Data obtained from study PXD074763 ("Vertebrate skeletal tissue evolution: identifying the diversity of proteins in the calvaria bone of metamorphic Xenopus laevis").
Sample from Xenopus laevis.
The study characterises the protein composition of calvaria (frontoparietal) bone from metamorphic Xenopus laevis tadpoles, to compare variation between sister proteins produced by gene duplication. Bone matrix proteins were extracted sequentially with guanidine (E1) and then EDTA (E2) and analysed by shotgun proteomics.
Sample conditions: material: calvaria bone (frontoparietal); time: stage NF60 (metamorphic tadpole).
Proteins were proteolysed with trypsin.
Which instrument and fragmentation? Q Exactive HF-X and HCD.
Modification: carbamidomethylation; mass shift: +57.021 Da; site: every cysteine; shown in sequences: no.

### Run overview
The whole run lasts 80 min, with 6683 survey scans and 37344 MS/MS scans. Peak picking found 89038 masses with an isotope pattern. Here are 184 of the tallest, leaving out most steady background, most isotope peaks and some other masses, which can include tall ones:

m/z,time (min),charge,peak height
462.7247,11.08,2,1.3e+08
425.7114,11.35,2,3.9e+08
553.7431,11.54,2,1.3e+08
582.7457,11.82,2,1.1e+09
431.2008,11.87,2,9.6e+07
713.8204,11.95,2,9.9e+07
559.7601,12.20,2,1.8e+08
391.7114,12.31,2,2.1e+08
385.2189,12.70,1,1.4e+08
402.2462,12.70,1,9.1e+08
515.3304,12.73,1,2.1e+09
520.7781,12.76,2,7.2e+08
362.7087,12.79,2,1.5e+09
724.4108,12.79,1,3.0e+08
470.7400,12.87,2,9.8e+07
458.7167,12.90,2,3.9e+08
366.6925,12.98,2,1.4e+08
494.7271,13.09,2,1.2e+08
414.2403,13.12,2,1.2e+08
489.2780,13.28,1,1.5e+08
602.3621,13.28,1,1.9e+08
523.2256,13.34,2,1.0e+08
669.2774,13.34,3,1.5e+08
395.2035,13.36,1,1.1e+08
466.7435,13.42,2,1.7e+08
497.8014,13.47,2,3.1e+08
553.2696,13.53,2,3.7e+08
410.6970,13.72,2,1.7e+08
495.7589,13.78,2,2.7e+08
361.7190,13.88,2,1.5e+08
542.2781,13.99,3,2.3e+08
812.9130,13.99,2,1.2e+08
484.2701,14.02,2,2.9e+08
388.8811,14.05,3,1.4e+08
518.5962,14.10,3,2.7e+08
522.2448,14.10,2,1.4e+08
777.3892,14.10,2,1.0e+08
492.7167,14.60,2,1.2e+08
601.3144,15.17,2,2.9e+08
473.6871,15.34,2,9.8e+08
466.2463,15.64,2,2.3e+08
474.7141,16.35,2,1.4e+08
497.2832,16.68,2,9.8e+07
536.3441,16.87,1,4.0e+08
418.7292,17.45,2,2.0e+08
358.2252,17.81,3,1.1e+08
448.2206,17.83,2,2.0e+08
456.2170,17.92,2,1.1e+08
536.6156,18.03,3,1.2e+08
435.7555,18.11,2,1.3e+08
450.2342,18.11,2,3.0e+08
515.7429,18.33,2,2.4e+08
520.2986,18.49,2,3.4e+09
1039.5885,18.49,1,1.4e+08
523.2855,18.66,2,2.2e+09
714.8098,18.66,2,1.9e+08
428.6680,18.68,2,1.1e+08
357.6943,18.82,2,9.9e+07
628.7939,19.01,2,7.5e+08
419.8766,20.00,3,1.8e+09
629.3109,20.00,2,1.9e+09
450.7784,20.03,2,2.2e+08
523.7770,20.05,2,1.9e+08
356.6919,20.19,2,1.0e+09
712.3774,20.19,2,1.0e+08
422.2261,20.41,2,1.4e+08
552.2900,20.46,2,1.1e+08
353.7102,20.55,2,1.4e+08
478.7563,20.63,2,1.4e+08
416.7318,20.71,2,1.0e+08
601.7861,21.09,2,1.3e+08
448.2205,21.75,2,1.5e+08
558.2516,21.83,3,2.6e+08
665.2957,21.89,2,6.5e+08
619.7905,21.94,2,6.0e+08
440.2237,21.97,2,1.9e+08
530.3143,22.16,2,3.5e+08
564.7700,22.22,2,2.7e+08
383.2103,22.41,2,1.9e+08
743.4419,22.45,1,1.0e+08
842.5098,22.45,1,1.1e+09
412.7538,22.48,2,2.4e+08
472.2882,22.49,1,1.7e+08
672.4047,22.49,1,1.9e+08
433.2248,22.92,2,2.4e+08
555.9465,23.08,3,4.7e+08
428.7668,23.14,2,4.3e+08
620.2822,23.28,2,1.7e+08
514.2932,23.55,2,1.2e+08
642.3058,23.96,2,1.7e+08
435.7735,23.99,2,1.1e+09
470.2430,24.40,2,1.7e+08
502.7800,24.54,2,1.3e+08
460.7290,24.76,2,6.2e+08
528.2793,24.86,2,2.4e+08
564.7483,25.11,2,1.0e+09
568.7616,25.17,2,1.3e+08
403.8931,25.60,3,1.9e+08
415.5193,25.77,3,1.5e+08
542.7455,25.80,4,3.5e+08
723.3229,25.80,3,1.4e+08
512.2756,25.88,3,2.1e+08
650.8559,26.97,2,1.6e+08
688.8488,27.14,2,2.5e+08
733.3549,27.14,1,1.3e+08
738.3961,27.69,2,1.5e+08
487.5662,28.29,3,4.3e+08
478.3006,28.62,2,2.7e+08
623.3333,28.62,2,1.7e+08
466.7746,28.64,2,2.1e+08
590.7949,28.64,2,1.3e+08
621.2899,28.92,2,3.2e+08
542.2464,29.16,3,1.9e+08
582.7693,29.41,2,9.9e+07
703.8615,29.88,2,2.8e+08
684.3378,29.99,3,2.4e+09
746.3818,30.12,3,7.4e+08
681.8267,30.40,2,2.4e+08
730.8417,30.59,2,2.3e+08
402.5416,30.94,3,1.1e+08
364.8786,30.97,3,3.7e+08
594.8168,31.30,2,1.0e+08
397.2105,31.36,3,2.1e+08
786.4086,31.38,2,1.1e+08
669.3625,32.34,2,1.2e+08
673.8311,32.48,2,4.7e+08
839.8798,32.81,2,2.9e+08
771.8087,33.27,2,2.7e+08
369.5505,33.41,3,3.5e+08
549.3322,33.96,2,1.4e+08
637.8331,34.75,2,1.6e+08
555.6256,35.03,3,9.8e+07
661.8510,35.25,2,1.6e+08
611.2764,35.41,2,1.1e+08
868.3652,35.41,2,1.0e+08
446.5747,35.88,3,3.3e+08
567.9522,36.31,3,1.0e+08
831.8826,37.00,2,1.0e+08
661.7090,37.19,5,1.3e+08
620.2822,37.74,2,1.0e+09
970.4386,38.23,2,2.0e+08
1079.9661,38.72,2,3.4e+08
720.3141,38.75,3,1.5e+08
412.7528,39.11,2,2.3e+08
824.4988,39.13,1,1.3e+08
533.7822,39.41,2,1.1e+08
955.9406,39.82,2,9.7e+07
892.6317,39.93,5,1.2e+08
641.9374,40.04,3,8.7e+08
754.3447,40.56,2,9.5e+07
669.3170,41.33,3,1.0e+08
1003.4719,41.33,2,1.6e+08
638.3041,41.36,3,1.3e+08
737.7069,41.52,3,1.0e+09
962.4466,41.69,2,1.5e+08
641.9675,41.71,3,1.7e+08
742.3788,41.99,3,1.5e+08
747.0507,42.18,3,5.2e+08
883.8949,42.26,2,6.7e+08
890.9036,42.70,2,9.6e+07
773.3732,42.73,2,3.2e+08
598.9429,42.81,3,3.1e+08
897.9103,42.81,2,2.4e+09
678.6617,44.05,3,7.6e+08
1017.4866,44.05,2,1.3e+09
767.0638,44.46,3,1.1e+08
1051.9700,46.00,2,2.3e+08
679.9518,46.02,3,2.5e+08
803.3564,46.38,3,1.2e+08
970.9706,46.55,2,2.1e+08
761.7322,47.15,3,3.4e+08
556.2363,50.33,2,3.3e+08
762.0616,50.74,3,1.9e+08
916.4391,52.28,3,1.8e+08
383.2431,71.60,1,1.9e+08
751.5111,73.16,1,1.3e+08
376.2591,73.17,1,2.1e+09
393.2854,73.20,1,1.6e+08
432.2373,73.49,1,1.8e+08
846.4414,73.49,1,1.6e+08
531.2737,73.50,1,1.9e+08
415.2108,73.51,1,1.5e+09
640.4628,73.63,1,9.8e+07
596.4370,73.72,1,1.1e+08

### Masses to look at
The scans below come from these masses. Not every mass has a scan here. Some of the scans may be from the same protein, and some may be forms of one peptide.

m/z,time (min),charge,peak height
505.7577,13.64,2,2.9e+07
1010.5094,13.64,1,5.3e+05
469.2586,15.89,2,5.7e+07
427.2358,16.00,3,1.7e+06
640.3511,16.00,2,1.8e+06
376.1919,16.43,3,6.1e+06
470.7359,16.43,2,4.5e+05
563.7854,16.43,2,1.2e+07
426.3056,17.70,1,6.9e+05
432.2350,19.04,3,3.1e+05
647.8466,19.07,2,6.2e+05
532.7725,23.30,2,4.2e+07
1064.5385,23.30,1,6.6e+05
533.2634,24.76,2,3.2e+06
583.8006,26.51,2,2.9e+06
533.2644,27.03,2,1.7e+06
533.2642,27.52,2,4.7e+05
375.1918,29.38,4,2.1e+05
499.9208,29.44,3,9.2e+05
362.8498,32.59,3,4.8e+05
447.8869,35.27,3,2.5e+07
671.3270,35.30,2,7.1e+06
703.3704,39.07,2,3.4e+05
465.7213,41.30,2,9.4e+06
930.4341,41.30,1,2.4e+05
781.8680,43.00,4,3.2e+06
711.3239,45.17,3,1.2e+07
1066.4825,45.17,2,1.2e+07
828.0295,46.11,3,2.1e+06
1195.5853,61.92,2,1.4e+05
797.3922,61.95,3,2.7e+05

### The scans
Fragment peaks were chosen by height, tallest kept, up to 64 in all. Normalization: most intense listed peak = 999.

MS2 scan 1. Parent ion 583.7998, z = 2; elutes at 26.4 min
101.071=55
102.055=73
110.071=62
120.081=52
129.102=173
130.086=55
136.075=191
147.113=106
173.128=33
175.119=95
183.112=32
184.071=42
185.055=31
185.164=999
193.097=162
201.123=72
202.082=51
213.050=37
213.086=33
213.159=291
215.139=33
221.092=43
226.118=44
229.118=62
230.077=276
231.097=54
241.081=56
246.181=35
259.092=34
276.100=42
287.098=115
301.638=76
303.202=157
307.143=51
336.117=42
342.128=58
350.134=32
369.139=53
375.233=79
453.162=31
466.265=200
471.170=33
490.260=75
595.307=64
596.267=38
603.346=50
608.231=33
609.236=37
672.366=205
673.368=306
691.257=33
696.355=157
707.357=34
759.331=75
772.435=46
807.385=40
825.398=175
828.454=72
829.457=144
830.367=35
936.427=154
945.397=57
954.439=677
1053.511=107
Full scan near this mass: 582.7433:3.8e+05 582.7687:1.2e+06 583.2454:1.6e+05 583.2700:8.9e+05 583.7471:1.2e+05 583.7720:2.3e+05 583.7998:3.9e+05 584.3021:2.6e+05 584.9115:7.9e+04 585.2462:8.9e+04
Explained peaks: 147.113 -> y1; 246.181 -> y2; 303.202 -> y3; 466.265 -> y4; 595.307 -> y5; 696.355 -> y6; 825.398 -> y7; 954.439 -> y8; 1053.511 -> y9; 213.159 -> b2; 129.102 -> y1-H2O; 130.086 -> y1-NH3; 807.385 -> y7-H2O; 936.427 -> y8-H2O; 185.164 -> a2; 193.097 -> int. YG-CO; 201.123 -> int. VE-CO; 213.086 -> int. ET-H2O; 221.092 -> int. YG; 229.118 -> int. VE; 231.097 -> int. ET; 241.081 -> int. EE-H2O; 259.092 -> int. EE; 350.134 -> int. EYG; 102.055 -> imm(E); 136.075 -> imm(Y)
Shortlist: {"LVEETEYGVK": "99%"}
Protein: Collagen alpha-1(XI) chain isoform X5 (col11a1.L, A0A8J1MXJ6)

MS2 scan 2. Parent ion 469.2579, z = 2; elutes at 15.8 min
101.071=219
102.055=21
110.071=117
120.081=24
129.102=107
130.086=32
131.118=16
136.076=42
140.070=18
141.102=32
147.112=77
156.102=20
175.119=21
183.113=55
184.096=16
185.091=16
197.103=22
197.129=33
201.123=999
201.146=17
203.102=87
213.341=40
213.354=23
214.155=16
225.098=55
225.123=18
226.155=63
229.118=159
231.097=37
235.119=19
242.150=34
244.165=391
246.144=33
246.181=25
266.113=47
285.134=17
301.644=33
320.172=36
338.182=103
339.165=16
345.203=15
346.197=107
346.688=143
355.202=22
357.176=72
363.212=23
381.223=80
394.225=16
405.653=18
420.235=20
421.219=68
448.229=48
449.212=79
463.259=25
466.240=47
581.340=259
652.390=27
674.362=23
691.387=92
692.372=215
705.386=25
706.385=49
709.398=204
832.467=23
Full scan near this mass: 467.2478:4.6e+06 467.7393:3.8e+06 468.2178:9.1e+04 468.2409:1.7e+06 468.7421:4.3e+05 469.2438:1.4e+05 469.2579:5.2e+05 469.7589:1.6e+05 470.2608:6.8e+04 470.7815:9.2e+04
Explained peaks: 147.112 -> y1; 244.165 -> y2; 381.223 -> y3; 581.340 -> y5; 709.398 -> y6; 355.202 -> y6^2; 229.118 -> b2; 357.176 -> b3; 129.102 -> y1-H2O; 130.086 -> y1-NH3; 226.155 -> y2-H2O; 363.212 -> y3-H2O; 691.387 -> y6-H2O; 692.372 -> y6-NH3; 346.197 -> y6-H2O^2; 346.688 -> y6-NH3^2; 339.165 -> b3-H2O; 201.123 -> a2; 197.103 -> int. SH-CO; 214.155 -> int. LQ-CO; 225.098 -> int. SH; 235.119 -> int. HP; 242.150 -> int. LQ; 320.172 -> int. LSH-H2O; 338.182 -> int. LSH; 466.240 -> int. QLSH; 101.071 -> imm(Q); 110.071 -> imm(H)
Shortlist: {"DLQLSHPK": "80%"}
Protein: Collagen alpha-1(XI) chain isoform X5 (col11a1.L, A0A8J1MXJ6), if the peptide is right

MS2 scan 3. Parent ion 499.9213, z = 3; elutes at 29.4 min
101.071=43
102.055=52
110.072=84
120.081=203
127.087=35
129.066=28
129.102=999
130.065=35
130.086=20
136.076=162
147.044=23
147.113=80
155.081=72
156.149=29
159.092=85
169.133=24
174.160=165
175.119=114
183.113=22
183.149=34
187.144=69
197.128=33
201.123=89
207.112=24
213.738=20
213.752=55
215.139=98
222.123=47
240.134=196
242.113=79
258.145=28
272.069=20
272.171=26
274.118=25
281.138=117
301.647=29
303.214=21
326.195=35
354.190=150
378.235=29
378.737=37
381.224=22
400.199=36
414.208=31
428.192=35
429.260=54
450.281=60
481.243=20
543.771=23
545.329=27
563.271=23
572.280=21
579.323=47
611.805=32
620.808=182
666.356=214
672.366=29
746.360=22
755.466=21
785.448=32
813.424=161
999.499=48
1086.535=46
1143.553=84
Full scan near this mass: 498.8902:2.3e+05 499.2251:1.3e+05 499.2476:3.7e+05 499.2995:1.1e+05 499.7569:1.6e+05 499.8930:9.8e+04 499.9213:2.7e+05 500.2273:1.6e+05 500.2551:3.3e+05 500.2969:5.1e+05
Explained peaks: 175.119 -> y1; 303.214 -> y2; 450.281 -> y3; 579.323 -> y4; 666.356 -> y5; 813.424 -> y6; 999.499 -> y7; 1086.535 -> y8; 543.771 -> y8^2; 1143.553 -> y9; 572.280 -> y9^2; 620.808 -> y10^2; 414.208 -> y10^3; 258.145 -> b2; 563.271 -> y9-H2O^2; 611.805 -> y10-H2O^2; 240.134 -> b2-H2O; 481.243 -> b5-H2O; 102.055 -> a1; 242.113 -> int. PGS; 428.192 -> int. PGSW; 120.081 -> imm(F); 159.092 -> imm(W)
Shortlist: {"EKPGSWFSEFKR": "99%"}
Protein: Collagen alpha-1(XI) chain isoform X5 (col11a1.L, A0A8J1MXJ6)

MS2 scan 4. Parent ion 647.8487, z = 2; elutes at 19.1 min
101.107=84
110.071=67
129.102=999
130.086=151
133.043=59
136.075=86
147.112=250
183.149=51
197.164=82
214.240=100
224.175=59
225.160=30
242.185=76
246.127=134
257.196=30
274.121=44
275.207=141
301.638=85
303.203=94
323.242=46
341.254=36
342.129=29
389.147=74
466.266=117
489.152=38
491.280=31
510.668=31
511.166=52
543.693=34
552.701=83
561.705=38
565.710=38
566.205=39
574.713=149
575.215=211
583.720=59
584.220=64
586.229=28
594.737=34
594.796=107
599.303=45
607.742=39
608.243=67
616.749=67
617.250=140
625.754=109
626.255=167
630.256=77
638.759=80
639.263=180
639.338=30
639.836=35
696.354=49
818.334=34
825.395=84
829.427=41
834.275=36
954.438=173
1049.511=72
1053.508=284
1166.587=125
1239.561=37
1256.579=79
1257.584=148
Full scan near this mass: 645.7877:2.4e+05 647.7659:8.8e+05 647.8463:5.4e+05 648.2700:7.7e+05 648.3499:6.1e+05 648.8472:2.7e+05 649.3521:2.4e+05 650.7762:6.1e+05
Compared with scan 1, the neutral mass is about 128.10 Da heavier. The peaks in common include that scan's y1, y3, y4, y6, y7, y8 and y9. Shifted by that mass: that scan's b2 to 341.254 (b3 here).
Explained peaks: 147.112 -> y1; 303.203 -> y3; 466.266 -> y4; 696.354 -> y6; 825.395 -> y7; 954.438 -> y8; 1053.508 -> y9; 1166.587 -> y10; 242.185 -> b2; 341.254 -> b3; 829.427 -> b7; 1049.511 -> b9; 129.102 -> y1-H2O; 130.086 -> y1-NH3; 224.175 -> b2-H2O; 225.160 -> b2-NH3; 323.242 -> b3-H2O; 101.107 -> a1; 639.338 -> precursor-NH3^2; 136.075 -> imm(Y); 639.836 -> precursor-NH3^2 M+1
Shortlist: {"KLVEETEYGVK": "99%"}
Protein: Collagen alpha-1(XI) chain isoform X5 (col11a1.L, A0A8J1MXJ6)

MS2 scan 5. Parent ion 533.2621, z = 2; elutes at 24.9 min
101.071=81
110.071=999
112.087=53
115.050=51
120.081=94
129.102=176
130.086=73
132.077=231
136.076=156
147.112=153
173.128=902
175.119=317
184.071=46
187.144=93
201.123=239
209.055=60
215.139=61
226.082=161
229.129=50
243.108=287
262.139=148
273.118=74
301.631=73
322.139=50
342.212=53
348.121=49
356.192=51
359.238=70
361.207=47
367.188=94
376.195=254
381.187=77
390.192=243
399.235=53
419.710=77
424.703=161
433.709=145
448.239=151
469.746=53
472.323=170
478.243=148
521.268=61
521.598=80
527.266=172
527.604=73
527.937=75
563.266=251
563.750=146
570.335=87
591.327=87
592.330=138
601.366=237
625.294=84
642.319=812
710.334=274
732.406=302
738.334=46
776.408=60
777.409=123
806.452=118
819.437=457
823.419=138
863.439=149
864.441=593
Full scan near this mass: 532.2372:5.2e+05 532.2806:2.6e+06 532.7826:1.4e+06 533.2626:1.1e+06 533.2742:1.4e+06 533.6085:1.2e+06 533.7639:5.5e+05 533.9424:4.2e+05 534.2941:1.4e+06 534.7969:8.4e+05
Explained peaks: 147.112 -> y1; 262.139 -> y2; 361.207 -> y3; 448.239 -> y4; 563.266 -> y5; 710.334 -> y6; 823.419 -> y7; 243.108 -> b2; 356.192 -> b3; 129.102 -> y1-H2O; 130.086 -> y1-NH3; 226.082 -> b2-NH3; 101.071 -> imm(Q); 120.081 -> imm(F)
Shortlist: {"NQLFN[Deamidated]SVDK": "99%"}
Protein: Collagen alpha-1(XI) chain isoform X5 (col11a1.L, A0A8J1MXJ6)

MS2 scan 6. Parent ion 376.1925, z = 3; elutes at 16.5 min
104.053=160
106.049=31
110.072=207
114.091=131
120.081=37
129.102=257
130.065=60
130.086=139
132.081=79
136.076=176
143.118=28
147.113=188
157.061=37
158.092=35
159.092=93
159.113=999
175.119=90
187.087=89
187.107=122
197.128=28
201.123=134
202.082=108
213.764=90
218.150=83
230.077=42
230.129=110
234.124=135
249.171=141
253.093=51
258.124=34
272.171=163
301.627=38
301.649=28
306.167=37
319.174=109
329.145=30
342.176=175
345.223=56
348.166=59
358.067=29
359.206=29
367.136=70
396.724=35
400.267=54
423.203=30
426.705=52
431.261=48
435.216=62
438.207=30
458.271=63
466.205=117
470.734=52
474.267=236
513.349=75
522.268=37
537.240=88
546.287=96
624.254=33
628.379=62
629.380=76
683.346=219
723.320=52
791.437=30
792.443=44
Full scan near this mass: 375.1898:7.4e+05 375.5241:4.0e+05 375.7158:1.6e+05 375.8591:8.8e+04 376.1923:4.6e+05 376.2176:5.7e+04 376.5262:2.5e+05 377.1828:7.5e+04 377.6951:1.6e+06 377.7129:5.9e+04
Explained peaks: 147.113 -> y1; 218.150 -> y2; 159.113 -> y3^2; 431.261 -> y4; 546.287 -> y5; 683.346 -> y6; 342.176 -> y6^2; 435.216 -> y7^2; 470.734 -> y8^2; 187.107 -> b2; 129.102 -> y1-H2O; 130.086 -> y1-NH3; 201.123 -> y2-NH3; 426.705 -> y7-NH3^2; 202.082 -> int. DN-CO; 230.077 -> int. DN; 230.129 -> int. AW-CO; 253.093 -> int. HD; 258.124 -> int. AW; 329.145 -> int. DNV; 367.136 -> int. HDN; 466.205 -> int. HDNV; 110.072 -> imm(H); 159.092 -> imm(W)
Shortlist: {"SVAWHDNVAK": "99%"}
Protein: Collagen alpha-1(XI) chain isoform X5 (col11a1.L, A0A8J1MXJ6)

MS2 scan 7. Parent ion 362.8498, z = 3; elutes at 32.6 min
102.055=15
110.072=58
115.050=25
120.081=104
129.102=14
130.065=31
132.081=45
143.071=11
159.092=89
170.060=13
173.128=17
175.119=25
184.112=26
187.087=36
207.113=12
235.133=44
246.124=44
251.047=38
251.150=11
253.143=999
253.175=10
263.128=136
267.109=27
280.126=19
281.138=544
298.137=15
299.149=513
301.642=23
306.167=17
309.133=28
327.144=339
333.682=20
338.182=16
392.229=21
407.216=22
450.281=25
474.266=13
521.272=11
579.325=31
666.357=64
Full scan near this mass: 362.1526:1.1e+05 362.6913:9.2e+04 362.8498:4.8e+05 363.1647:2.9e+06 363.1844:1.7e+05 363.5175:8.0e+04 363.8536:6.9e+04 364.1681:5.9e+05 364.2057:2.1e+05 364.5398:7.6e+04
Compared with scan 3, this peptide measures about 411.21 Da lighter. The peaks in common include that scan's y1, y3, y4 and y5.
Explained peaks: 175.119 -> y1; 450.281 -> y3; 579.325 -> y4; 666.357 -> y5; 333.682 -> y5^2; 407.216 -> y6^2; 246.124 -> a2; 102.055 -> imm(E); 120.081 -> imm(F); 159.092 -> imm(W)
Shortlist: {"SWFSEFKR": "90%"}
Protein: Collagen alpha-1(XI) chain isoform X5 (col11a1.L, A0A8J1MXJ6)

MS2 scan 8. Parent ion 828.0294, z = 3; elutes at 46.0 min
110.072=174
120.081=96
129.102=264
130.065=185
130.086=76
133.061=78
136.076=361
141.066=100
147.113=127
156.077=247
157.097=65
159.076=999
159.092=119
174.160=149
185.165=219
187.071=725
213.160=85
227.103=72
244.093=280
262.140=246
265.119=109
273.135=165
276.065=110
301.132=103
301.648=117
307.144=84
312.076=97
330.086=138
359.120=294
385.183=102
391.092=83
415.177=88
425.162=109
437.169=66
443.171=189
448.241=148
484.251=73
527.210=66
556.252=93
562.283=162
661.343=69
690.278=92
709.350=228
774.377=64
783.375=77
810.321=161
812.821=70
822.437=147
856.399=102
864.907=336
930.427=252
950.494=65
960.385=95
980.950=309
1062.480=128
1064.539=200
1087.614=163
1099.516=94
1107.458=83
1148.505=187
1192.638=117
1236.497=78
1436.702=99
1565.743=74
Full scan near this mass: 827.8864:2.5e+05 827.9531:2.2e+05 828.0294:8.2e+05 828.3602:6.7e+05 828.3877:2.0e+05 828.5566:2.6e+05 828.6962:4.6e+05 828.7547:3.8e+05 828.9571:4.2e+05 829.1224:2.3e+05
Relative to scan 5, the neutral mass is about 1416.56 Da heavier. Shared peaks include that scan's y1, y2 and y4.
Explained peaks: 147.113 -> y1; 262.140 -> y2; 448.241 -> y4; 562.283 -> y5; 709.350 -> y6; 822.437 -> y7; 950.494 -> y8; 1064.539 -> y9; 1192.638 -> y10; 661.343 -> y11^2; 1436.702 -> y12; 1565.743 -> y13; 783.375 -> y13^2; 864.907 -> y14^2; 930.427 -> y15^2; 980.950 -> y16^2; 1062.480 -> y17^2; 1148.505 -> y19^2; 187.071 -> b2; 244.093 -> b3; 359.120 -> b4; 129.102 -> y1-H2O; 130.086 -> y1-NH3; 273.135 -> y5-NH3^2; 774.377 -> y13-H2O^2; 856.399 -> y14-NH3^2; 159.076 -> a2; 265.119 -> int. YT; 437.169 -> int. GDYT; 120.081 -> imm(F); 136.076 -> imm(Y)
Shortlist: {"DAGDYTMYEDEKNQLFNSVDK": "99%"}
Protein: Collagen alpha-1(XI) chain isoform X5 (col11a1.L, A0A8J1MXJ6)

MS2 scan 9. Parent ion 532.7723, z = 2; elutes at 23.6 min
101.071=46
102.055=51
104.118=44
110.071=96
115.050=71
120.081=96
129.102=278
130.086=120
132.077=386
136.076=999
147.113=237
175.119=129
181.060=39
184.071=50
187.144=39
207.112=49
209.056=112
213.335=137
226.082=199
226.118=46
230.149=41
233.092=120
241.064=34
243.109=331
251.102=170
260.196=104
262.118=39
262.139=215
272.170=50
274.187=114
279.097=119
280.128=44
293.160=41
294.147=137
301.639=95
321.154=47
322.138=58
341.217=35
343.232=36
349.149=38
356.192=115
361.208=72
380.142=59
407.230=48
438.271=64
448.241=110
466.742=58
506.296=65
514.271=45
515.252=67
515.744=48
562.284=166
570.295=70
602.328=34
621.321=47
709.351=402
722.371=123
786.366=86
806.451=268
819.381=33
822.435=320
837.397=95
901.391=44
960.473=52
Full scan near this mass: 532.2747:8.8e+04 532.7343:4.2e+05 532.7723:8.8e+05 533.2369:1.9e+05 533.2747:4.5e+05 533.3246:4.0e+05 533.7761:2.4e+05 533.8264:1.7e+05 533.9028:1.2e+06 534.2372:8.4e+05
Relative to scan 5, the neutral mass is about 0.98 Da lighter. Recurring here: that scan's b2, b3, y1, y2, y3 and y4. Shifted by that mass: that scan's y5 to 562.284, y6 to 709.351, y7 to 822.435.
Explained peaks: 147.113 -> y1; 262.139 -> y2; 361.208 -> y3; 448.241 -> y4; 562.284 -> y5; 709.351 -> y6; 822.435 -> y7; 243.109 -> b2; 356.192 -> b3; 129.102 -> y1-H2O; 130.086 -> y1-NH3; 466.742 -> y8-H2O^2; 226.082 -> b2-NH3; 349.149 -> int. FNS; 101.071 -> imm(Q); 120.081 -> imm(F)
Shortlist: {"NQLFNSVDK": "99%"}
Protein: Collagen alpha-1(XI) chain isoform X5 (col11a1.L, A0A8J1MXJ6)

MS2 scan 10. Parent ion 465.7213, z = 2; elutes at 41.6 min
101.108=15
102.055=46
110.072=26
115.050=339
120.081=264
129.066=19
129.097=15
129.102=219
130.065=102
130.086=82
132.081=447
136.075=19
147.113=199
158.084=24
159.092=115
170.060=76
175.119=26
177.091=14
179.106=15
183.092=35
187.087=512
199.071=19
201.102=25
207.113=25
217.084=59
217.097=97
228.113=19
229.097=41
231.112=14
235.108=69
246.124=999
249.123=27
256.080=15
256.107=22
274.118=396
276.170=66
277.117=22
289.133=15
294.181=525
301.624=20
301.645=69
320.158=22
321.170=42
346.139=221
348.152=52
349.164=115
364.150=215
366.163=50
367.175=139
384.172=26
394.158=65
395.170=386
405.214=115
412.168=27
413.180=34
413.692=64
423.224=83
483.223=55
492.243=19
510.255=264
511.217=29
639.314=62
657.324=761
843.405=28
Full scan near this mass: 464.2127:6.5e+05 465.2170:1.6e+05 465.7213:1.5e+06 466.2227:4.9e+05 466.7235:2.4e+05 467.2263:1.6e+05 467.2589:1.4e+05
Against scan 7, the neutral mass is about 156.10 Da lighter. Moved by the same mass: scan 7's y3 to 294.181 (y2 here), y4 to 423.224 (y3 here), y5 to 510.255 (y4 here).
Explained peaks: 147.113 -> y1; 294.181 -> y2; 423.224 -> y3; 510.255 -> y4; 657.324 -> y5; 843.405 -> y6; 274.118 -> b2; 129.102 -> y1-H2O; 130.086 -> y1-NH3; 276.170 -> y2-H2O; 405.214 -> y3-H2O; 492.243 -> y4-H2O; 639.314 -> y5-H2O; 320.158 -> y5-H2O^2; 413.692 -> y6-NH3^2; 256.107 -> b2-H2O; 246.124 -> a2; 199.071 -> int. SE-H2O; 207.113 -> int. FS-CO; 217.084 -> int. SE; 217.097 -> int. FS-H2O; 235.108 -> int. FS; 249.123 -> int. EF-CO; 277.117 -> int. EF; 346.139 -> int. FSE-H2O; 364.150 -> int. FSE; 511.217 -> int. FSEF; 101.108 -> imm(K); 102.055 -> imm(E); 120.081 -> imm(F); 159.092 -> imm(W)
Shortlist: {"SWFSEFK": "99%"}
Protein: Collagen alpha-1(XI) chain isoform X5 (col11a1.L, A0A8J1MXJ6)

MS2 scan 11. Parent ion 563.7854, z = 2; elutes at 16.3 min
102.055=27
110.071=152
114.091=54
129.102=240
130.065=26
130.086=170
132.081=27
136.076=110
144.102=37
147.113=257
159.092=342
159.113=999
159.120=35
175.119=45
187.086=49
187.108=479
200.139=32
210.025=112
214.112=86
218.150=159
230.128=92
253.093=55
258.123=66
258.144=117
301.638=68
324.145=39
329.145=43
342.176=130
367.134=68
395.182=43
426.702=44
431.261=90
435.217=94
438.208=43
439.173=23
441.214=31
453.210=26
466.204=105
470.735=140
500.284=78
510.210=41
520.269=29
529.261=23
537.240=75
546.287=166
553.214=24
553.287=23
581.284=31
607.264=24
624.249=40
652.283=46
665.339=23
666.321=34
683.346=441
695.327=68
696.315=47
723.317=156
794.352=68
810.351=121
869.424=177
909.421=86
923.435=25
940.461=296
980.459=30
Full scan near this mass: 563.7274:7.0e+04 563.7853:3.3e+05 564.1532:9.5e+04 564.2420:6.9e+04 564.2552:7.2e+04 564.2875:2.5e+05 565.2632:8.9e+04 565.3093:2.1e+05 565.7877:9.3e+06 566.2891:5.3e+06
Same neutral mass as scan 6, at another charge and at about the same time. Shared peaks include that scan's y1, y2, y4, y5, y6, y6^2, y7^2 and y8^2.
Explained peaks: 147.113 -> y1; 218.150 -> y2; 431.261 -> y4; 546.287 -> y5; 683.346 -> y6; 342.176 -> y6^2; 869.424 -> y7; 435.217 -> y7^2; 940.461 -> y8; 470.735 -> y8^2; 520.269 -> y9^2; 187.108 -> b2; 258.144 -> b3; 581.284 -> b5; 696.315 -> b6; 810.351 -> b7; 909.421 -> b8; 980.459 -> b9; 129.102 -> y1-H2O; 130.086 -> y1-NH3; 200.139 -> y2-H2O; 529.261 -> y5-NH3; 665.339 -> y6-H2O; 666.321 -> y6-NH3; 426.702 -> y7-NH3^2; 923.435 -> y8-NH3; 159.113 -> a2; 553.287 -> a5; 230.128 -> int. AW-CO; 253.093 -> int. HD; 258.123 -> int. AW; 324.145 -> int. WH; 329.145 -> int. DNV; 367.134 -> int. HDN; 395.182 -> int. AWH; 439.173 -> int. WHD; 466.204 -> int. HDNV; 510.210 -> int. AWHD; 553.214 -> int. WHDN; 110.071 -> imm(H); 159.092 -> imm(W)
Shortlist: {"SVAWHDNVAK": "99%"}
Protein: Collagen alpha-1(XI) chain isoform X5 (col11a1.L, A0A8J1MXJ6)

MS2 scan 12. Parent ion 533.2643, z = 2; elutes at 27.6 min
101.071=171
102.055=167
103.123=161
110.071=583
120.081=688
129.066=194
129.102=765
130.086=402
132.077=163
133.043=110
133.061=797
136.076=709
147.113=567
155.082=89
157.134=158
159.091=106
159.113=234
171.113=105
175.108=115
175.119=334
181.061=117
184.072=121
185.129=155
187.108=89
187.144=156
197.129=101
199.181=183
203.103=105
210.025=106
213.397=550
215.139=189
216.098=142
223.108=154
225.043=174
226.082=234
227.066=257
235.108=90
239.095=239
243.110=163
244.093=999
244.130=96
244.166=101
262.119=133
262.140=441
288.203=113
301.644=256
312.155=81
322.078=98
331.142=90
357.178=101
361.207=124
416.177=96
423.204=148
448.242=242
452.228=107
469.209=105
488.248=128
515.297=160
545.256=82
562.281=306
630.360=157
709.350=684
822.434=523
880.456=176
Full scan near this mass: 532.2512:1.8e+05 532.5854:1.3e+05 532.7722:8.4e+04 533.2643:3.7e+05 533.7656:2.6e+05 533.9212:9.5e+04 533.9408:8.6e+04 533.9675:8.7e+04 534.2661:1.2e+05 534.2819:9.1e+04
Same precursor as scan 5, but 3 min later. A modification may sit on another residue here, which would move the fragments between the two sites. The peaks in common include that scan's y1, y2, y3 and y4.
Explained peaks: 147.113 -> y1; 262.140 -> y2; 361.207 -> y3; 448.242 -> y4; 562.281 -> y5; 709.350 -> y6; 822.434 -> y7; 244.093 -> b2; 357.178 -> b3; 129.102 -> y1-H2O; 130.086 -> y1-NH3; 244.130 -> y2-H2O; 545.256 -> y5-NH3; 226.082 -> b2-H2O; 227.066 -> b2-NH3; 216.098 -> a2; 416.177 -> int. NSVD; 101.071 -> imm(Q); 120.081 -> imm(F)
Shortlist: {"N[Deamidated]QLFNSVDK": "95%", "NQ[Deamidated]LFNSVDK": "5%"}
Localization is not certain.
Protein: Collagen alpha-1(XI) chain isoform X5 (col11a1.L, A0A8J1MXJ6)

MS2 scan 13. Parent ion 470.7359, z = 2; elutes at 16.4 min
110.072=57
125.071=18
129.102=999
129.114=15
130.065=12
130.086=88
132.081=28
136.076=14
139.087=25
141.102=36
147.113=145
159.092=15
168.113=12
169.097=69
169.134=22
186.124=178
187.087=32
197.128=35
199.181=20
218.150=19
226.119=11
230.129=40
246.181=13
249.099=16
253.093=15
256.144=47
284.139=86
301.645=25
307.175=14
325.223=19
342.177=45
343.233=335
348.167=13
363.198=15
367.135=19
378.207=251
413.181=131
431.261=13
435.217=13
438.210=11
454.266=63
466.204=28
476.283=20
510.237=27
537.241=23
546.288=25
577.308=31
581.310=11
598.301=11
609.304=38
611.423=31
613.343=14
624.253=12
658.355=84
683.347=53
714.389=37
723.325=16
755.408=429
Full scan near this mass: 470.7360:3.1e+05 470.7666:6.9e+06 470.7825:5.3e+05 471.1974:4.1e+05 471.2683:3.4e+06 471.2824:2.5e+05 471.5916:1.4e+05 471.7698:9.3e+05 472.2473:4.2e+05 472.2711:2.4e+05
Against scan 6, this peptide measures about 186.10 Da lighter. The two peak together, so the shorter may have broken off the longer in the ion source. Shared peaks include scan 6's y1, y2, y4, y5, y6, y6^2 and y7^2.
Explained peaks: 147.113 -> y1; 218.150 -> y2; 431.261 -> y4; 546.288 -> y5; 683.347 -> y6; 342.177 -> y6^2; 435.217 -> y7^2; 624.253 -> b5; 723.325 -> b6; 129.102 -> y1-H2O; 130.086 -> y1-NH3; 230.129 -> a2; 110.072 -> imm(H); 159.092 -> imm(W)
Shortlist: {"AWHDNVAK": "90%"}
Protein: Collagen alpha-1(XI) chain isoform X5 (col11a1.L, A0A8J1MXJ6)

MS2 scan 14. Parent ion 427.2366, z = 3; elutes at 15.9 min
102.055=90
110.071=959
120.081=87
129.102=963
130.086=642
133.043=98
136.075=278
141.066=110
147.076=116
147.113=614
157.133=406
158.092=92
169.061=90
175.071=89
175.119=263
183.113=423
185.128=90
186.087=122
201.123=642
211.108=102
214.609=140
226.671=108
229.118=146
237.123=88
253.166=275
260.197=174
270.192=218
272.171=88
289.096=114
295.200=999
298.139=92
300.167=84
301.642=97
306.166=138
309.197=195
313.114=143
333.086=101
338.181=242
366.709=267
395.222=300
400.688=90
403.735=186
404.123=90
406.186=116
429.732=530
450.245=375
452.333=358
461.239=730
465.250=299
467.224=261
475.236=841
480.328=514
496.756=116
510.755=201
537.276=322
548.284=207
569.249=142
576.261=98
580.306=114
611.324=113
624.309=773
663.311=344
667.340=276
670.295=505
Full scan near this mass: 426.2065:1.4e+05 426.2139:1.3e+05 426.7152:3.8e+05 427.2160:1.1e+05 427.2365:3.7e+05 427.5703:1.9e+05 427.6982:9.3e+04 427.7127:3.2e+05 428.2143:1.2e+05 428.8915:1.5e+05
Explained peaks: 147.113 -> y1; 260.197 -> y2; 548.284 -> y5; 663.311 -> y6; 400.688 -> y7^2; 270.192 -> b2; 480.328 -> b4; 309.197 -> b5^2; 366.709 -> b6^2; 395.222 -> b7^2; 475.236 -> b8^2; 510.755 -> b9^2; 129.102 -> y1-H2O; 130.086 -> y1-NH3; 496.756 -> y9-H2O^2; 253.166 -> b2-NH3; 175.119 -> b3-H2O^2; 452.333 -> a4; 289.096 -> int. GCA; 333.086 -> int. DGC; 404.123 -> int. DGCA; 110.071 -> imm(H); 133.043 -> imm(C(cam))
Shortlist: {"IRPLHDGCALK": "99%"}
Protein: Collagen alpha-1(XI) chain isoform X5 (col11a1.L, A0A8J1MXJ6)

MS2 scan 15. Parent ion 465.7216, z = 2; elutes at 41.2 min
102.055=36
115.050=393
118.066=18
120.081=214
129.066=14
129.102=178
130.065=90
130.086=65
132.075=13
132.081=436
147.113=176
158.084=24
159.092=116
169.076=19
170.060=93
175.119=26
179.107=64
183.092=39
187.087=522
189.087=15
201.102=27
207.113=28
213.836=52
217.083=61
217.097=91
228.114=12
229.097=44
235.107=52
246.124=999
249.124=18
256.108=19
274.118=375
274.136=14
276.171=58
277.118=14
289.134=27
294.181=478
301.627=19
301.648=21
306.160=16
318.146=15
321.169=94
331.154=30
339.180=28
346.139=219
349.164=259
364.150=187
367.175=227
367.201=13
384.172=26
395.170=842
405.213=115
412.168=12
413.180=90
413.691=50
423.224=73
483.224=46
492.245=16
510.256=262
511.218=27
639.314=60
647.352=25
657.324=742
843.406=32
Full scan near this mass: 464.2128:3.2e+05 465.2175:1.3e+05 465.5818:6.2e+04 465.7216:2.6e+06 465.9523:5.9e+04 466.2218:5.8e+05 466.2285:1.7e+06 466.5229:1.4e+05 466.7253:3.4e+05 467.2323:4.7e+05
Same precursor as scan 10 and at about the same time. Shared peaks include scan 10's b2, y1, y2, y3, y4, y5 and y6.
Explained peaks: 147.113 -> y1; 294.181 -> y2; 423.224 -> y3; 510.256 -> y4; 657.324 -> y5; 843.406 -> y6; 274.118 -> b2; 129.102 -> y1-H2O; 130.086 -> y1-NH3; 276.171 -> y2-H2O; 405.213 -> y3-H2O; 492.245 -> y4-H2O; 639.314 -> y5-H2O; 413.691 -> y6-NH3^2; 256.108 -> b2-H2O; 246.124 -> a2; 189.087 -> int. SE-CO; 207.113 -> int. FS-CO; 217.083 -> int. SE; 217.097 -> int. FS-H2O; 235.107 -> int. FS; 249.124 -> int. EF-CO; 277.118 -> int. EF; 346.139 -> int. FSE-H2O; 364.150 -> int. FSE; 511.218 -> int. FSEF; 102.055 -> imm(E); 120.081 -> imm(F); 159.092 -> imm(W)
Shortlist: {"SWFSEFK": "99%"}
Protein: Collagen alpha-1(XI) chain isoform X5 (col11a1.L, A0A8J1MXJ6)

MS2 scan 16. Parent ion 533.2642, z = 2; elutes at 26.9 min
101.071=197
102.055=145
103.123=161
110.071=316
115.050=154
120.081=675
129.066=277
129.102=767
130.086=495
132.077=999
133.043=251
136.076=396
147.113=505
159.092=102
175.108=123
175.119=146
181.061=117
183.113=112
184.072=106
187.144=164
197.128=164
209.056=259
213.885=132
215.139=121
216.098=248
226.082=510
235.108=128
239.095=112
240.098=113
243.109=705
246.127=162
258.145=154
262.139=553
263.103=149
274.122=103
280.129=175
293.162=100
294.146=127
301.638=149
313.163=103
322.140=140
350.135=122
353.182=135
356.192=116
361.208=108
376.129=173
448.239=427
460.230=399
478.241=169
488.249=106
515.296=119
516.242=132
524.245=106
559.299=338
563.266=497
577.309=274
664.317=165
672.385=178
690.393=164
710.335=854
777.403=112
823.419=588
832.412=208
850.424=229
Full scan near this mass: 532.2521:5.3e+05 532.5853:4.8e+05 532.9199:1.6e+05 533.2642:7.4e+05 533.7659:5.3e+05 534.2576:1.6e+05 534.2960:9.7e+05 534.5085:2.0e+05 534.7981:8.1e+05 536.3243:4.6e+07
The same precursor as scan 12. A modification may sit on another residue here, which would move the fragments between the two sites. Recurring here: that scan's y1, y2, y3 and y4.
Explained peaks: 147.113 -> y1; 262.139 -> y2; 361.208 -> y3; 448.239 -> y4; 563.266 -> y5; 710.335 -> y6; 823.419 -> y7; 243.109 -> b2; 356.192 -> b3; 129.102 -> y1-H2O; 130.086 -> y1-NH3; 226.082 -> b2-NH3; 350.135 -> int. FN[Deamidated]S; 101.071 -> imm(Q); 120.081 -> imm(F)
Shortlist: {"NQLFN[Deamidated]SVDK": "99%"}
Protein: Collagen alpha-1(XI) chain isoform X5 (col11a1.L, A0A8J1MXJ6)

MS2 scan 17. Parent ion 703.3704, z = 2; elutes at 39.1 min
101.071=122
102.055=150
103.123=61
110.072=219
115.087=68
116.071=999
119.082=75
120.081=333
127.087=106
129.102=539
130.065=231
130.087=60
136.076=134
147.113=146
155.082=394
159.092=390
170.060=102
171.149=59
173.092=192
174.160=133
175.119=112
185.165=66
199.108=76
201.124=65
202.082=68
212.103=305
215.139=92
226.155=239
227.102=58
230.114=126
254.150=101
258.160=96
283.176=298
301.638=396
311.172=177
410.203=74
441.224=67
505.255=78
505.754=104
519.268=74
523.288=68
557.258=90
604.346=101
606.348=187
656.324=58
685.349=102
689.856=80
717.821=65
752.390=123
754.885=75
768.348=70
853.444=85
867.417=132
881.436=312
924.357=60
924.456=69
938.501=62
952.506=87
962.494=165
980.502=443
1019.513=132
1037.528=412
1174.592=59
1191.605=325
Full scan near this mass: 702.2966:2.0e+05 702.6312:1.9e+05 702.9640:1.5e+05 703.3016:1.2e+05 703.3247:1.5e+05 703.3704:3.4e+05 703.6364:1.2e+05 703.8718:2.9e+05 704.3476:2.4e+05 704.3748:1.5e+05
Explained peaks: 116.071 -> y1; 215.139 -> y2; 523.288 -> b5; 752.390 -> b7; 881.436 -> b8; 980.502 -> b9; 1037.528 -> b10; 1191.605 -> b12; 254.150 -> y3-H2O; 962.494 -> b9-H2O; 1019.513 -> b10-H2O; 853.444 -> a8; 952.506 -> a9; 212.103 -> int. GPG; 311.172 -> int. VGPG; 410.203 -> int. PNPT; 557.258 -> int. PTTQE; 656.324 -> int. PTTQEV; 101.071 -> imm(Q); 102.055 -> imm(E)
Shortlist: {"LPNPTTQEVGPGVP": "99%"}
Protein: Collagen alpha-1(XI) chain isoform X5 (col11a1.L, A0A8J1MXJ6)

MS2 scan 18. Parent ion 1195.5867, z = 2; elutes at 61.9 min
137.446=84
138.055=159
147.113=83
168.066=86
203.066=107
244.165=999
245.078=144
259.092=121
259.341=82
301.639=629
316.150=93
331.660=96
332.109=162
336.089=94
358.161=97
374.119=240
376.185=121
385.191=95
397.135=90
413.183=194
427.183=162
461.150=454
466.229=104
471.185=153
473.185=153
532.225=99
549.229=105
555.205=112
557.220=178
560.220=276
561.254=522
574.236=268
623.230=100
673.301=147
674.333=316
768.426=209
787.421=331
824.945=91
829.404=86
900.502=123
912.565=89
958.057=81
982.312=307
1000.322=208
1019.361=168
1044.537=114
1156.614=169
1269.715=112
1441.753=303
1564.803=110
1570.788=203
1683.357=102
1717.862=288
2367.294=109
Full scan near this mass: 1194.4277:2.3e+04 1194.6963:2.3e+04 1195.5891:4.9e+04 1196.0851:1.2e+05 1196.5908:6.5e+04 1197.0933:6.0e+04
Explained peaks: 147.113 -> y1; 244.165 -> y2; 561.254 -> y5; 674.333 -> y6; 787.421 -> y7; 900.502 -> y8; 1156.614 -> y10; 1269.715 -> y11; 1441.753 -> y13; 1570.788 -> y14; 1717.862 -> y15; 316.150 -> b3; 574.236 -> b5; 673.301 -> b6; 427.183 -> b4-H2O; 203.066 -> int. SD; 245.078 -> int. DE; 259.092 -> int. EE; 332.109 -> int. SDE; 358.161 -> int. EEV; 374.119 -> int. DEE; 376.185 -> int. EVF; 461.150 -> int. SDEE; 473.185 -> int. DEEV
Shortlist: {"ISDEEVFEGDIQQLLISDDPK": "99%"}
Protein: Collagen alpha-1(XI) chain isoform X5 (col11a1.L, A0A8J1MXJ6)

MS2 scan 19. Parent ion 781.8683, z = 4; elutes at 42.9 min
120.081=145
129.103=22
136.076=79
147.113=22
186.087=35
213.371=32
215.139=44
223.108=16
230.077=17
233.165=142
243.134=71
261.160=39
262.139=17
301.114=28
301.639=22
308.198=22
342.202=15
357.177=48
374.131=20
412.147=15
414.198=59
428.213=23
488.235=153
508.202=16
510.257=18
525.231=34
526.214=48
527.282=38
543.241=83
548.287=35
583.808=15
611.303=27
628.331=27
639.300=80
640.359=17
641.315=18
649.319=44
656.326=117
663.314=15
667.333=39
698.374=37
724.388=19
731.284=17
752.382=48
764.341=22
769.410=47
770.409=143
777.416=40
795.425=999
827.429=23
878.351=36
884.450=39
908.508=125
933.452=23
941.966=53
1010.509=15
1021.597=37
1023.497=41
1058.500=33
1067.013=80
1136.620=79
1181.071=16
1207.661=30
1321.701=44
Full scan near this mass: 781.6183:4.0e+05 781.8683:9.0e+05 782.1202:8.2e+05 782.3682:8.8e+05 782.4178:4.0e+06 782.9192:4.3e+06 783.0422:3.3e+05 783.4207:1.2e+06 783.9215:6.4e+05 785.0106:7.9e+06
Explained peaks: 147.113 -> y1; 548.287 -> y5; 663.314 -> y6; 1010.509 -> y9; 583.808 -> y10^2; 770.409 -> y13^2; 827.429 -> y14^2; 884.450 -> y15^2; 941.966 -> y16^2; 1023.497 -> y17^2; 1067.013 -> y18^2; 1181.071 -> y20^2; 261.160 -> b2; 878.351 -> b8; 129.103 -> y1-H2O; 933.452 -> y16-NH3^2; 1058.500 -> y18-NH3^2; 233.165 -> a2; 374.131 -> int. GSND; 120.081 -> imm(F); 136.076 -> imm(Y)
Shortlist: {"FLGSNDEDISYDNNPYIRPLHDGCALK with an M+1 precursor": "99%"}
Protein: Collagen alpha-1(XI) chain isoform X5 (col11a1.L, A0A8J1MXJ6)

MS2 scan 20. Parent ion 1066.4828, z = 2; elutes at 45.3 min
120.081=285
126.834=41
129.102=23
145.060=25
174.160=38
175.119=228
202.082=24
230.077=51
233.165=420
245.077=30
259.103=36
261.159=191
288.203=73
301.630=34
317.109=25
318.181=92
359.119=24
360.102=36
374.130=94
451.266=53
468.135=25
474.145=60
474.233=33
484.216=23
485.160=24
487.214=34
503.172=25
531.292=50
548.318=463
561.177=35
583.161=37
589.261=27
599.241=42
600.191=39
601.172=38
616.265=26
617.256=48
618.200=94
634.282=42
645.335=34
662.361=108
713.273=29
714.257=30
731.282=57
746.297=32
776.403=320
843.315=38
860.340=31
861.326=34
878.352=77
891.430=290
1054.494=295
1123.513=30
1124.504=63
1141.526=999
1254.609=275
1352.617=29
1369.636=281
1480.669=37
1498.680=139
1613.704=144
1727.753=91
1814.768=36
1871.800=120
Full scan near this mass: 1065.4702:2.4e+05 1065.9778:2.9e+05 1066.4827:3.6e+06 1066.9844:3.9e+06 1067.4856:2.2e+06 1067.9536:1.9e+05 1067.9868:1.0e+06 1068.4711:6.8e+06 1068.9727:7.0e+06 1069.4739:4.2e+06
Explained peaks: 175.119 -> y1; 288.203 -> y2; 451.266 -> y3; 548.318 -> y4; 662.361 -> y5; 776.403 -> y6; 891.430 -> y7; 1054.494 -> y8; 1141.526 -> y9; 1254.609 -> y10; 1369.636 -> y11; 1498.680 -> y12; 1613.704 -> y13; 1727.753 -> y14; 1814.768 -> y15; 1871.800 -> y16; 261.159 -> b2; 318.181 -> b3; 634.282 -> b6; 878.352 -> b8; 531.292 -> y4-NH3; 645.335 -> y5-NH3; 1123.513 -> y9-H2O; 1124.504 -> y9-NH3; 1352.617 -> y11-NH3; 1480.669 -> y12-H2O; 616.265 -> b6-H2O; 617.256 -> b6-NH3; 746.297 -> b7-NH3; 860.340 -> b8-H2O; 861.326 -> b8-NH3; 233.165 -> a2; 145.060 -> int. GS; 202.082 -> int. SN; 230.077 -> int. ND; 245.077 -> int. DE; 259.103 -> int. GSN; 317.109 -> int. SND; 359.119 -> int. NDE; 360.102 -> int. DED; 374.130 -> int. GSND; 474.145 -> int. NDED; 120.081 -> imm(F)
Shortlist: {"FLGSNDEDISYDNNPYIR": "99%"}
Protein: Collagen alpha-1(XI) chain isoform X5 (col11a1.L, A0A8J1MXJ6)

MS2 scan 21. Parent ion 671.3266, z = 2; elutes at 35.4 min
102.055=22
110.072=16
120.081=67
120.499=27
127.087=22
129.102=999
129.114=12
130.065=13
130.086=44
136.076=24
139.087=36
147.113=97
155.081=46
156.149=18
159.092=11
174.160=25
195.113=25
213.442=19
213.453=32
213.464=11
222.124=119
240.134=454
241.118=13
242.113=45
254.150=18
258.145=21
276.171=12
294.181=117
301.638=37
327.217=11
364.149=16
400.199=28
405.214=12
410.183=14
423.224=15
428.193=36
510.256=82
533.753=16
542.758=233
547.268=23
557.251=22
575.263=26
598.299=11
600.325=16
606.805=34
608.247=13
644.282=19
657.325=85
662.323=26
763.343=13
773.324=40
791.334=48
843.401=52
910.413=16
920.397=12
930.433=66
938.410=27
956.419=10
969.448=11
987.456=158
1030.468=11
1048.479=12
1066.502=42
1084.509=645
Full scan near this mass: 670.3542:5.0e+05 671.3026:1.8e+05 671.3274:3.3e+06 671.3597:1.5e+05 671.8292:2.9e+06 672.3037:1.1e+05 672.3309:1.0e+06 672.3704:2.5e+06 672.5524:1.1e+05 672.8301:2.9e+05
Compared with scan 3, the neutral mass is about 156.10 Da lighter. The peaks in common include that scan's b2. Moved by the same mass: scan 3's y2 to 147.113 (y1 here), y3 to 294.181 (y2 here), y4 to 423.224 (y3 here), y5 to 510.256 (y4 here), y6 to 657.325 (y5 here).
Explained peaks: 147.113 -> y1; 294.181 -> y2; 423.224 -> y3; 510.256 -> y4; 657.325 -> y5; 843.401 -> y6; 930.433 -> y7; 987.456 -> y8; 1084.509 -> y9; 542.758 -> y9^2; 606.805 -> y10^2; 258.145 -> b2; 1048.479 -> b9; 129.102 -> y1-H2O; 130.086 -> y1-NH3; 276.171 -> y2-H2O; 405.214 -> y3-H2O; 969.448 -> y8-H2O; 1066.502 -> y9-H2O; 533.753 -> y9-H2O^2; 240.134 -> b2-H2O; 241.118 -> b2-NH3; 1030.468 -> b9-H2O; 102.055 -> a1; 662.323 -> precursor-H2O^2; 127.087 -> int. PG-CO; 155.081 -> int. PG; 242.113 -> int. PGS; 364.149 -> int. FSE; 428.193 -> int. PGSW; 575.263 -> int. PGSWF; 120.081 -> imm(F); 159.092 -> imm(W)
Shortlist: {"EKPGSWFSEFK": "99%"}
Protein: Collagen alpha-1(XI) chain isoform X5 (col11a1.L, A0A8J1MXJ6)

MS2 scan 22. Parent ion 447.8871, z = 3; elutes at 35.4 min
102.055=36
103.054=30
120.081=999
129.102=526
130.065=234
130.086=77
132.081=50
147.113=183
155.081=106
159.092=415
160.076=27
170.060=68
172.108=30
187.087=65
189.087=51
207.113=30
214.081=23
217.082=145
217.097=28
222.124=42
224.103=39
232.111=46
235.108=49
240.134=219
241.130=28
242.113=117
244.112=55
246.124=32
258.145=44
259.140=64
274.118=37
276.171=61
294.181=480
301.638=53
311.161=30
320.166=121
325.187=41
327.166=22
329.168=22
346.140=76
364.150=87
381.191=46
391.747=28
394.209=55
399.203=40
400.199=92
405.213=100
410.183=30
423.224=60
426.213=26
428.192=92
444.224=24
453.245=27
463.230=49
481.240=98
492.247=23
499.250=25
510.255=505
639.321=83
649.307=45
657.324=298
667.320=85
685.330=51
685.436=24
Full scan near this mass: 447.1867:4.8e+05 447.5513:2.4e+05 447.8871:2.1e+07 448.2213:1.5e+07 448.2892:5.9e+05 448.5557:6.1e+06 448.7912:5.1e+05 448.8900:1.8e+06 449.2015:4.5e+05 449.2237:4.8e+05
The same neutral mass as scan 21, at another charge and at about the same time. Recurring here: scan 21's b2, y1, y2, y3, y4 and y5.
Explained peaks: 147.113 -> y1; 294.181 -> y2; 423.224 -> y3; 510.255 -> y4; 657.324 -> y5; 329.168 -> y5^2; 258.145 -> b2; 499.250 -> b5; 685.330 -> b6; 129.102 -> y1-H2O; 130.086 -> y1-NH3; 276.171 -> y2-H2O; 405.213 -> y3-H2O; 492.247 -> y4-H2O; 240.134 -> b2-H2O; 394.209 -> b4-H2O; 481.240 -> b5-H2O; 667.320 -> b6-H2O; 102.055 -> a1; 155.081 -> int. PG; 189.087 -> int. SE-CO; 207.113 -> int. FS-CO; 217.082 -> int. SE; 217.097 -> int. FS-H2O; 224.103 -> int. PGS-H2O; 235.108 -> int. FS; 242.113 -> int. PGS; 246.124 -> int. SW-CO; 274.118 -> int. SW; 346.140 -> int. FSE-H2O; 364.150 -> int. FSE; 428.192 -> int. PGSW; 120.081 -> imm(F); 159.092 -> imm(W)
Shortlist: {"EKPGSWFSEFK": "99%"}
Protein: Collagen alpha-1(XI) chain isoform X5 (col11a1.L, A0A8J1MXJ6)

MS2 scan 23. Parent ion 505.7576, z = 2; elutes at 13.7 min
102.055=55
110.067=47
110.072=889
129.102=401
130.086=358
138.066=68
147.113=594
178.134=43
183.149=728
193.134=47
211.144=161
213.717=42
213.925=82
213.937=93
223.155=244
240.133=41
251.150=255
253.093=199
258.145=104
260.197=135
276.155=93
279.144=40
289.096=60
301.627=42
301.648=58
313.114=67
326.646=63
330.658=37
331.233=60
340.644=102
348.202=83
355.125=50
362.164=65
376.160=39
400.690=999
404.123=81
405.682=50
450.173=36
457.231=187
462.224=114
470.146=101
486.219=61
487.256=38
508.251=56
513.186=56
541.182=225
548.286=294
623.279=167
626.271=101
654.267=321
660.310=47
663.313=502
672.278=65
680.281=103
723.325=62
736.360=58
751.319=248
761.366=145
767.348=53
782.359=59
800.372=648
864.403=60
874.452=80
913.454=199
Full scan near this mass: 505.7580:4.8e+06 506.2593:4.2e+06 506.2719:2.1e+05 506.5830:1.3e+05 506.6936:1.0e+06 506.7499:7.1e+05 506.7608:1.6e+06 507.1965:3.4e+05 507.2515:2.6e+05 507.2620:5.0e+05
Compared with scan 14, the neutral mass is about 269.19 Da lighter. The peaks in common include that scan's y1, y2, y5, y6 and y7^2. Shifted by that mass, divided by the ion's charge: that scan's b4 to 211.144 (b2 here), b8^2 to 340.644 (b6^2 here), b9^2 to 376.160 (b7^2 here).
Explained peaks: 147.113 -> y1; 260.197 -> y2; 331.233 -> y3; 548.286 -> y5; 663.313 -> y6; 800.372 -> y7; 400.690 -> y7^2; 913.454 -> y8; 457.231 -> y8^2; 211.144 -> b2; 348.202 -> b3; 680.281 -> b6; 340.644 -> b6^2; 751.319 -> b7; 376.160 -> b7^2; 864.403 -> b8; 129.102 -> y1-H2O; 130.086 -> y1-NH3; 782.359 -> y7-H2O; 193.134 -> b2-H2O; 183.149 -> a2; 723.325 -> a7; 223.155 -> int. LH-CO; 251.150 -> int. LH; 253.093 -> int. HD; 289.096 -> int. GCA; 404.123 -> int. DGCA; 470.146 -> int. HDGC; 110.072 -> imm(H)
Shortlist: {"PLHDGCALK": "99%"}
Protein: Collagen alpha-1(XI) chain isoform X5 (col11a1.L, A0A8J1MXJ6)

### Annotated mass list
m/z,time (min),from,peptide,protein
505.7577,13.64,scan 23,PLHDGCALK,col11a1.L
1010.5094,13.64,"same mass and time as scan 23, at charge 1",PLHDGCALK,col11a1.L
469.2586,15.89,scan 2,DLQLSHPK (uncertain),"col11a1.L, if the peptide is right"
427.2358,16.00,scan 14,IRPLHDGCALK,col11a1.L
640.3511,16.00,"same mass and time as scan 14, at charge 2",IRPLHDGCALK,col11a1.L
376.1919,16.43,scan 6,SVAWHDNVAK,col11a1.L
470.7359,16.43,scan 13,AWHDNVAK,col11a1.L
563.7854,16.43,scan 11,SVAWHDNVAK,col11a1.L
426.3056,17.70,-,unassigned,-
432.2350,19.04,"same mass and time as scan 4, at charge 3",KLVEETEYGVK,col11a1.L
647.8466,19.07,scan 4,KLVEETEYGVK,col11a1.L
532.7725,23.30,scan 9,NQLFNSVDK,col11a1.L
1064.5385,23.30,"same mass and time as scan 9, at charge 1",NQLFNSVDK,col11a1.L
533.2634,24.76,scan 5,NQLFN[Deamidated]SVDK,col11a1.L
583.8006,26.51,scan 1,LVEETEYGVK,col11a1.L
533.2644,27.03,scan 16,NQLFN[Deamidated]SVDK,col11a1.L
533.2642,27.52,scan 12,N[Deamidated]QLFNSVDK (site uncertain),col11a1.L
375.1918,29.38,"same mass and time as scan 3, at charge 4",EKPGSWFSEFKR,col11a1.L
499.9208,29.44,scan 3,EKPGSWFSEFKR,col11a1.L
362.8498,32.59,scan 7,SWFSEFKR,col11a1.L
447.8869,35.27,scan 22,EKPGSWFSEFK,col11a1.L
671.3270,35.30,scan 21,EKPGSWFSEFK,col11a1.L
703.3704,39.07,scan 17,LPNPTTQEVGPGVP,col11a1.L
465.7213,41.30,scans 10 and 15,SWFSEFK,col11a1.L
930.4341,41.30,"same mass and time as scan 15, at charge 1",SWFSEFK,col11a1.L
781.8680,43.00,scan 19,FLGSNDEDISYDNNPYIRPLHDGCALK with an M+1 precursor,col11a1.L
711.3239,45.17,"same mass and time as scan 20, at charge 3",FLGSNDEDISYDNNPYIR,col11a1.L
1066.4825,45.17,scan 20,FLGSNDEDISYDNNPYIR,col11a1.L
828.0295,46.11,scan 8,DAGDYTMYEDEKNQLFNSVDK,col11a1.L
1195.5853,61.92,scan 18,ISDEEVFEGDIQQLLISDDPK,col11a1.L
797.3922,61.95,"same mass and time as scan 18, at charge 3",ISDEEVFEGDIQQLLISDDPK,col11a1.L

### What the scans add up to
- Scans 1, 3, 4, 5, 6, 7, 8, 9, 10, 11, 12, 13, 14, 15, 16, 17, 18, 19, 20, 21, 22 and 23: 16 peptides of Collagen alpha-1(XI) chain isoform X5 (col11a1.L, A0A8J1MXJ6). These scans cover residues 213-233, 414-424, 454-467, 1625-1645, 1726-1737, 1777-1786 and 1794-1820 of its 1866 residues. Scan 2 may belong here too.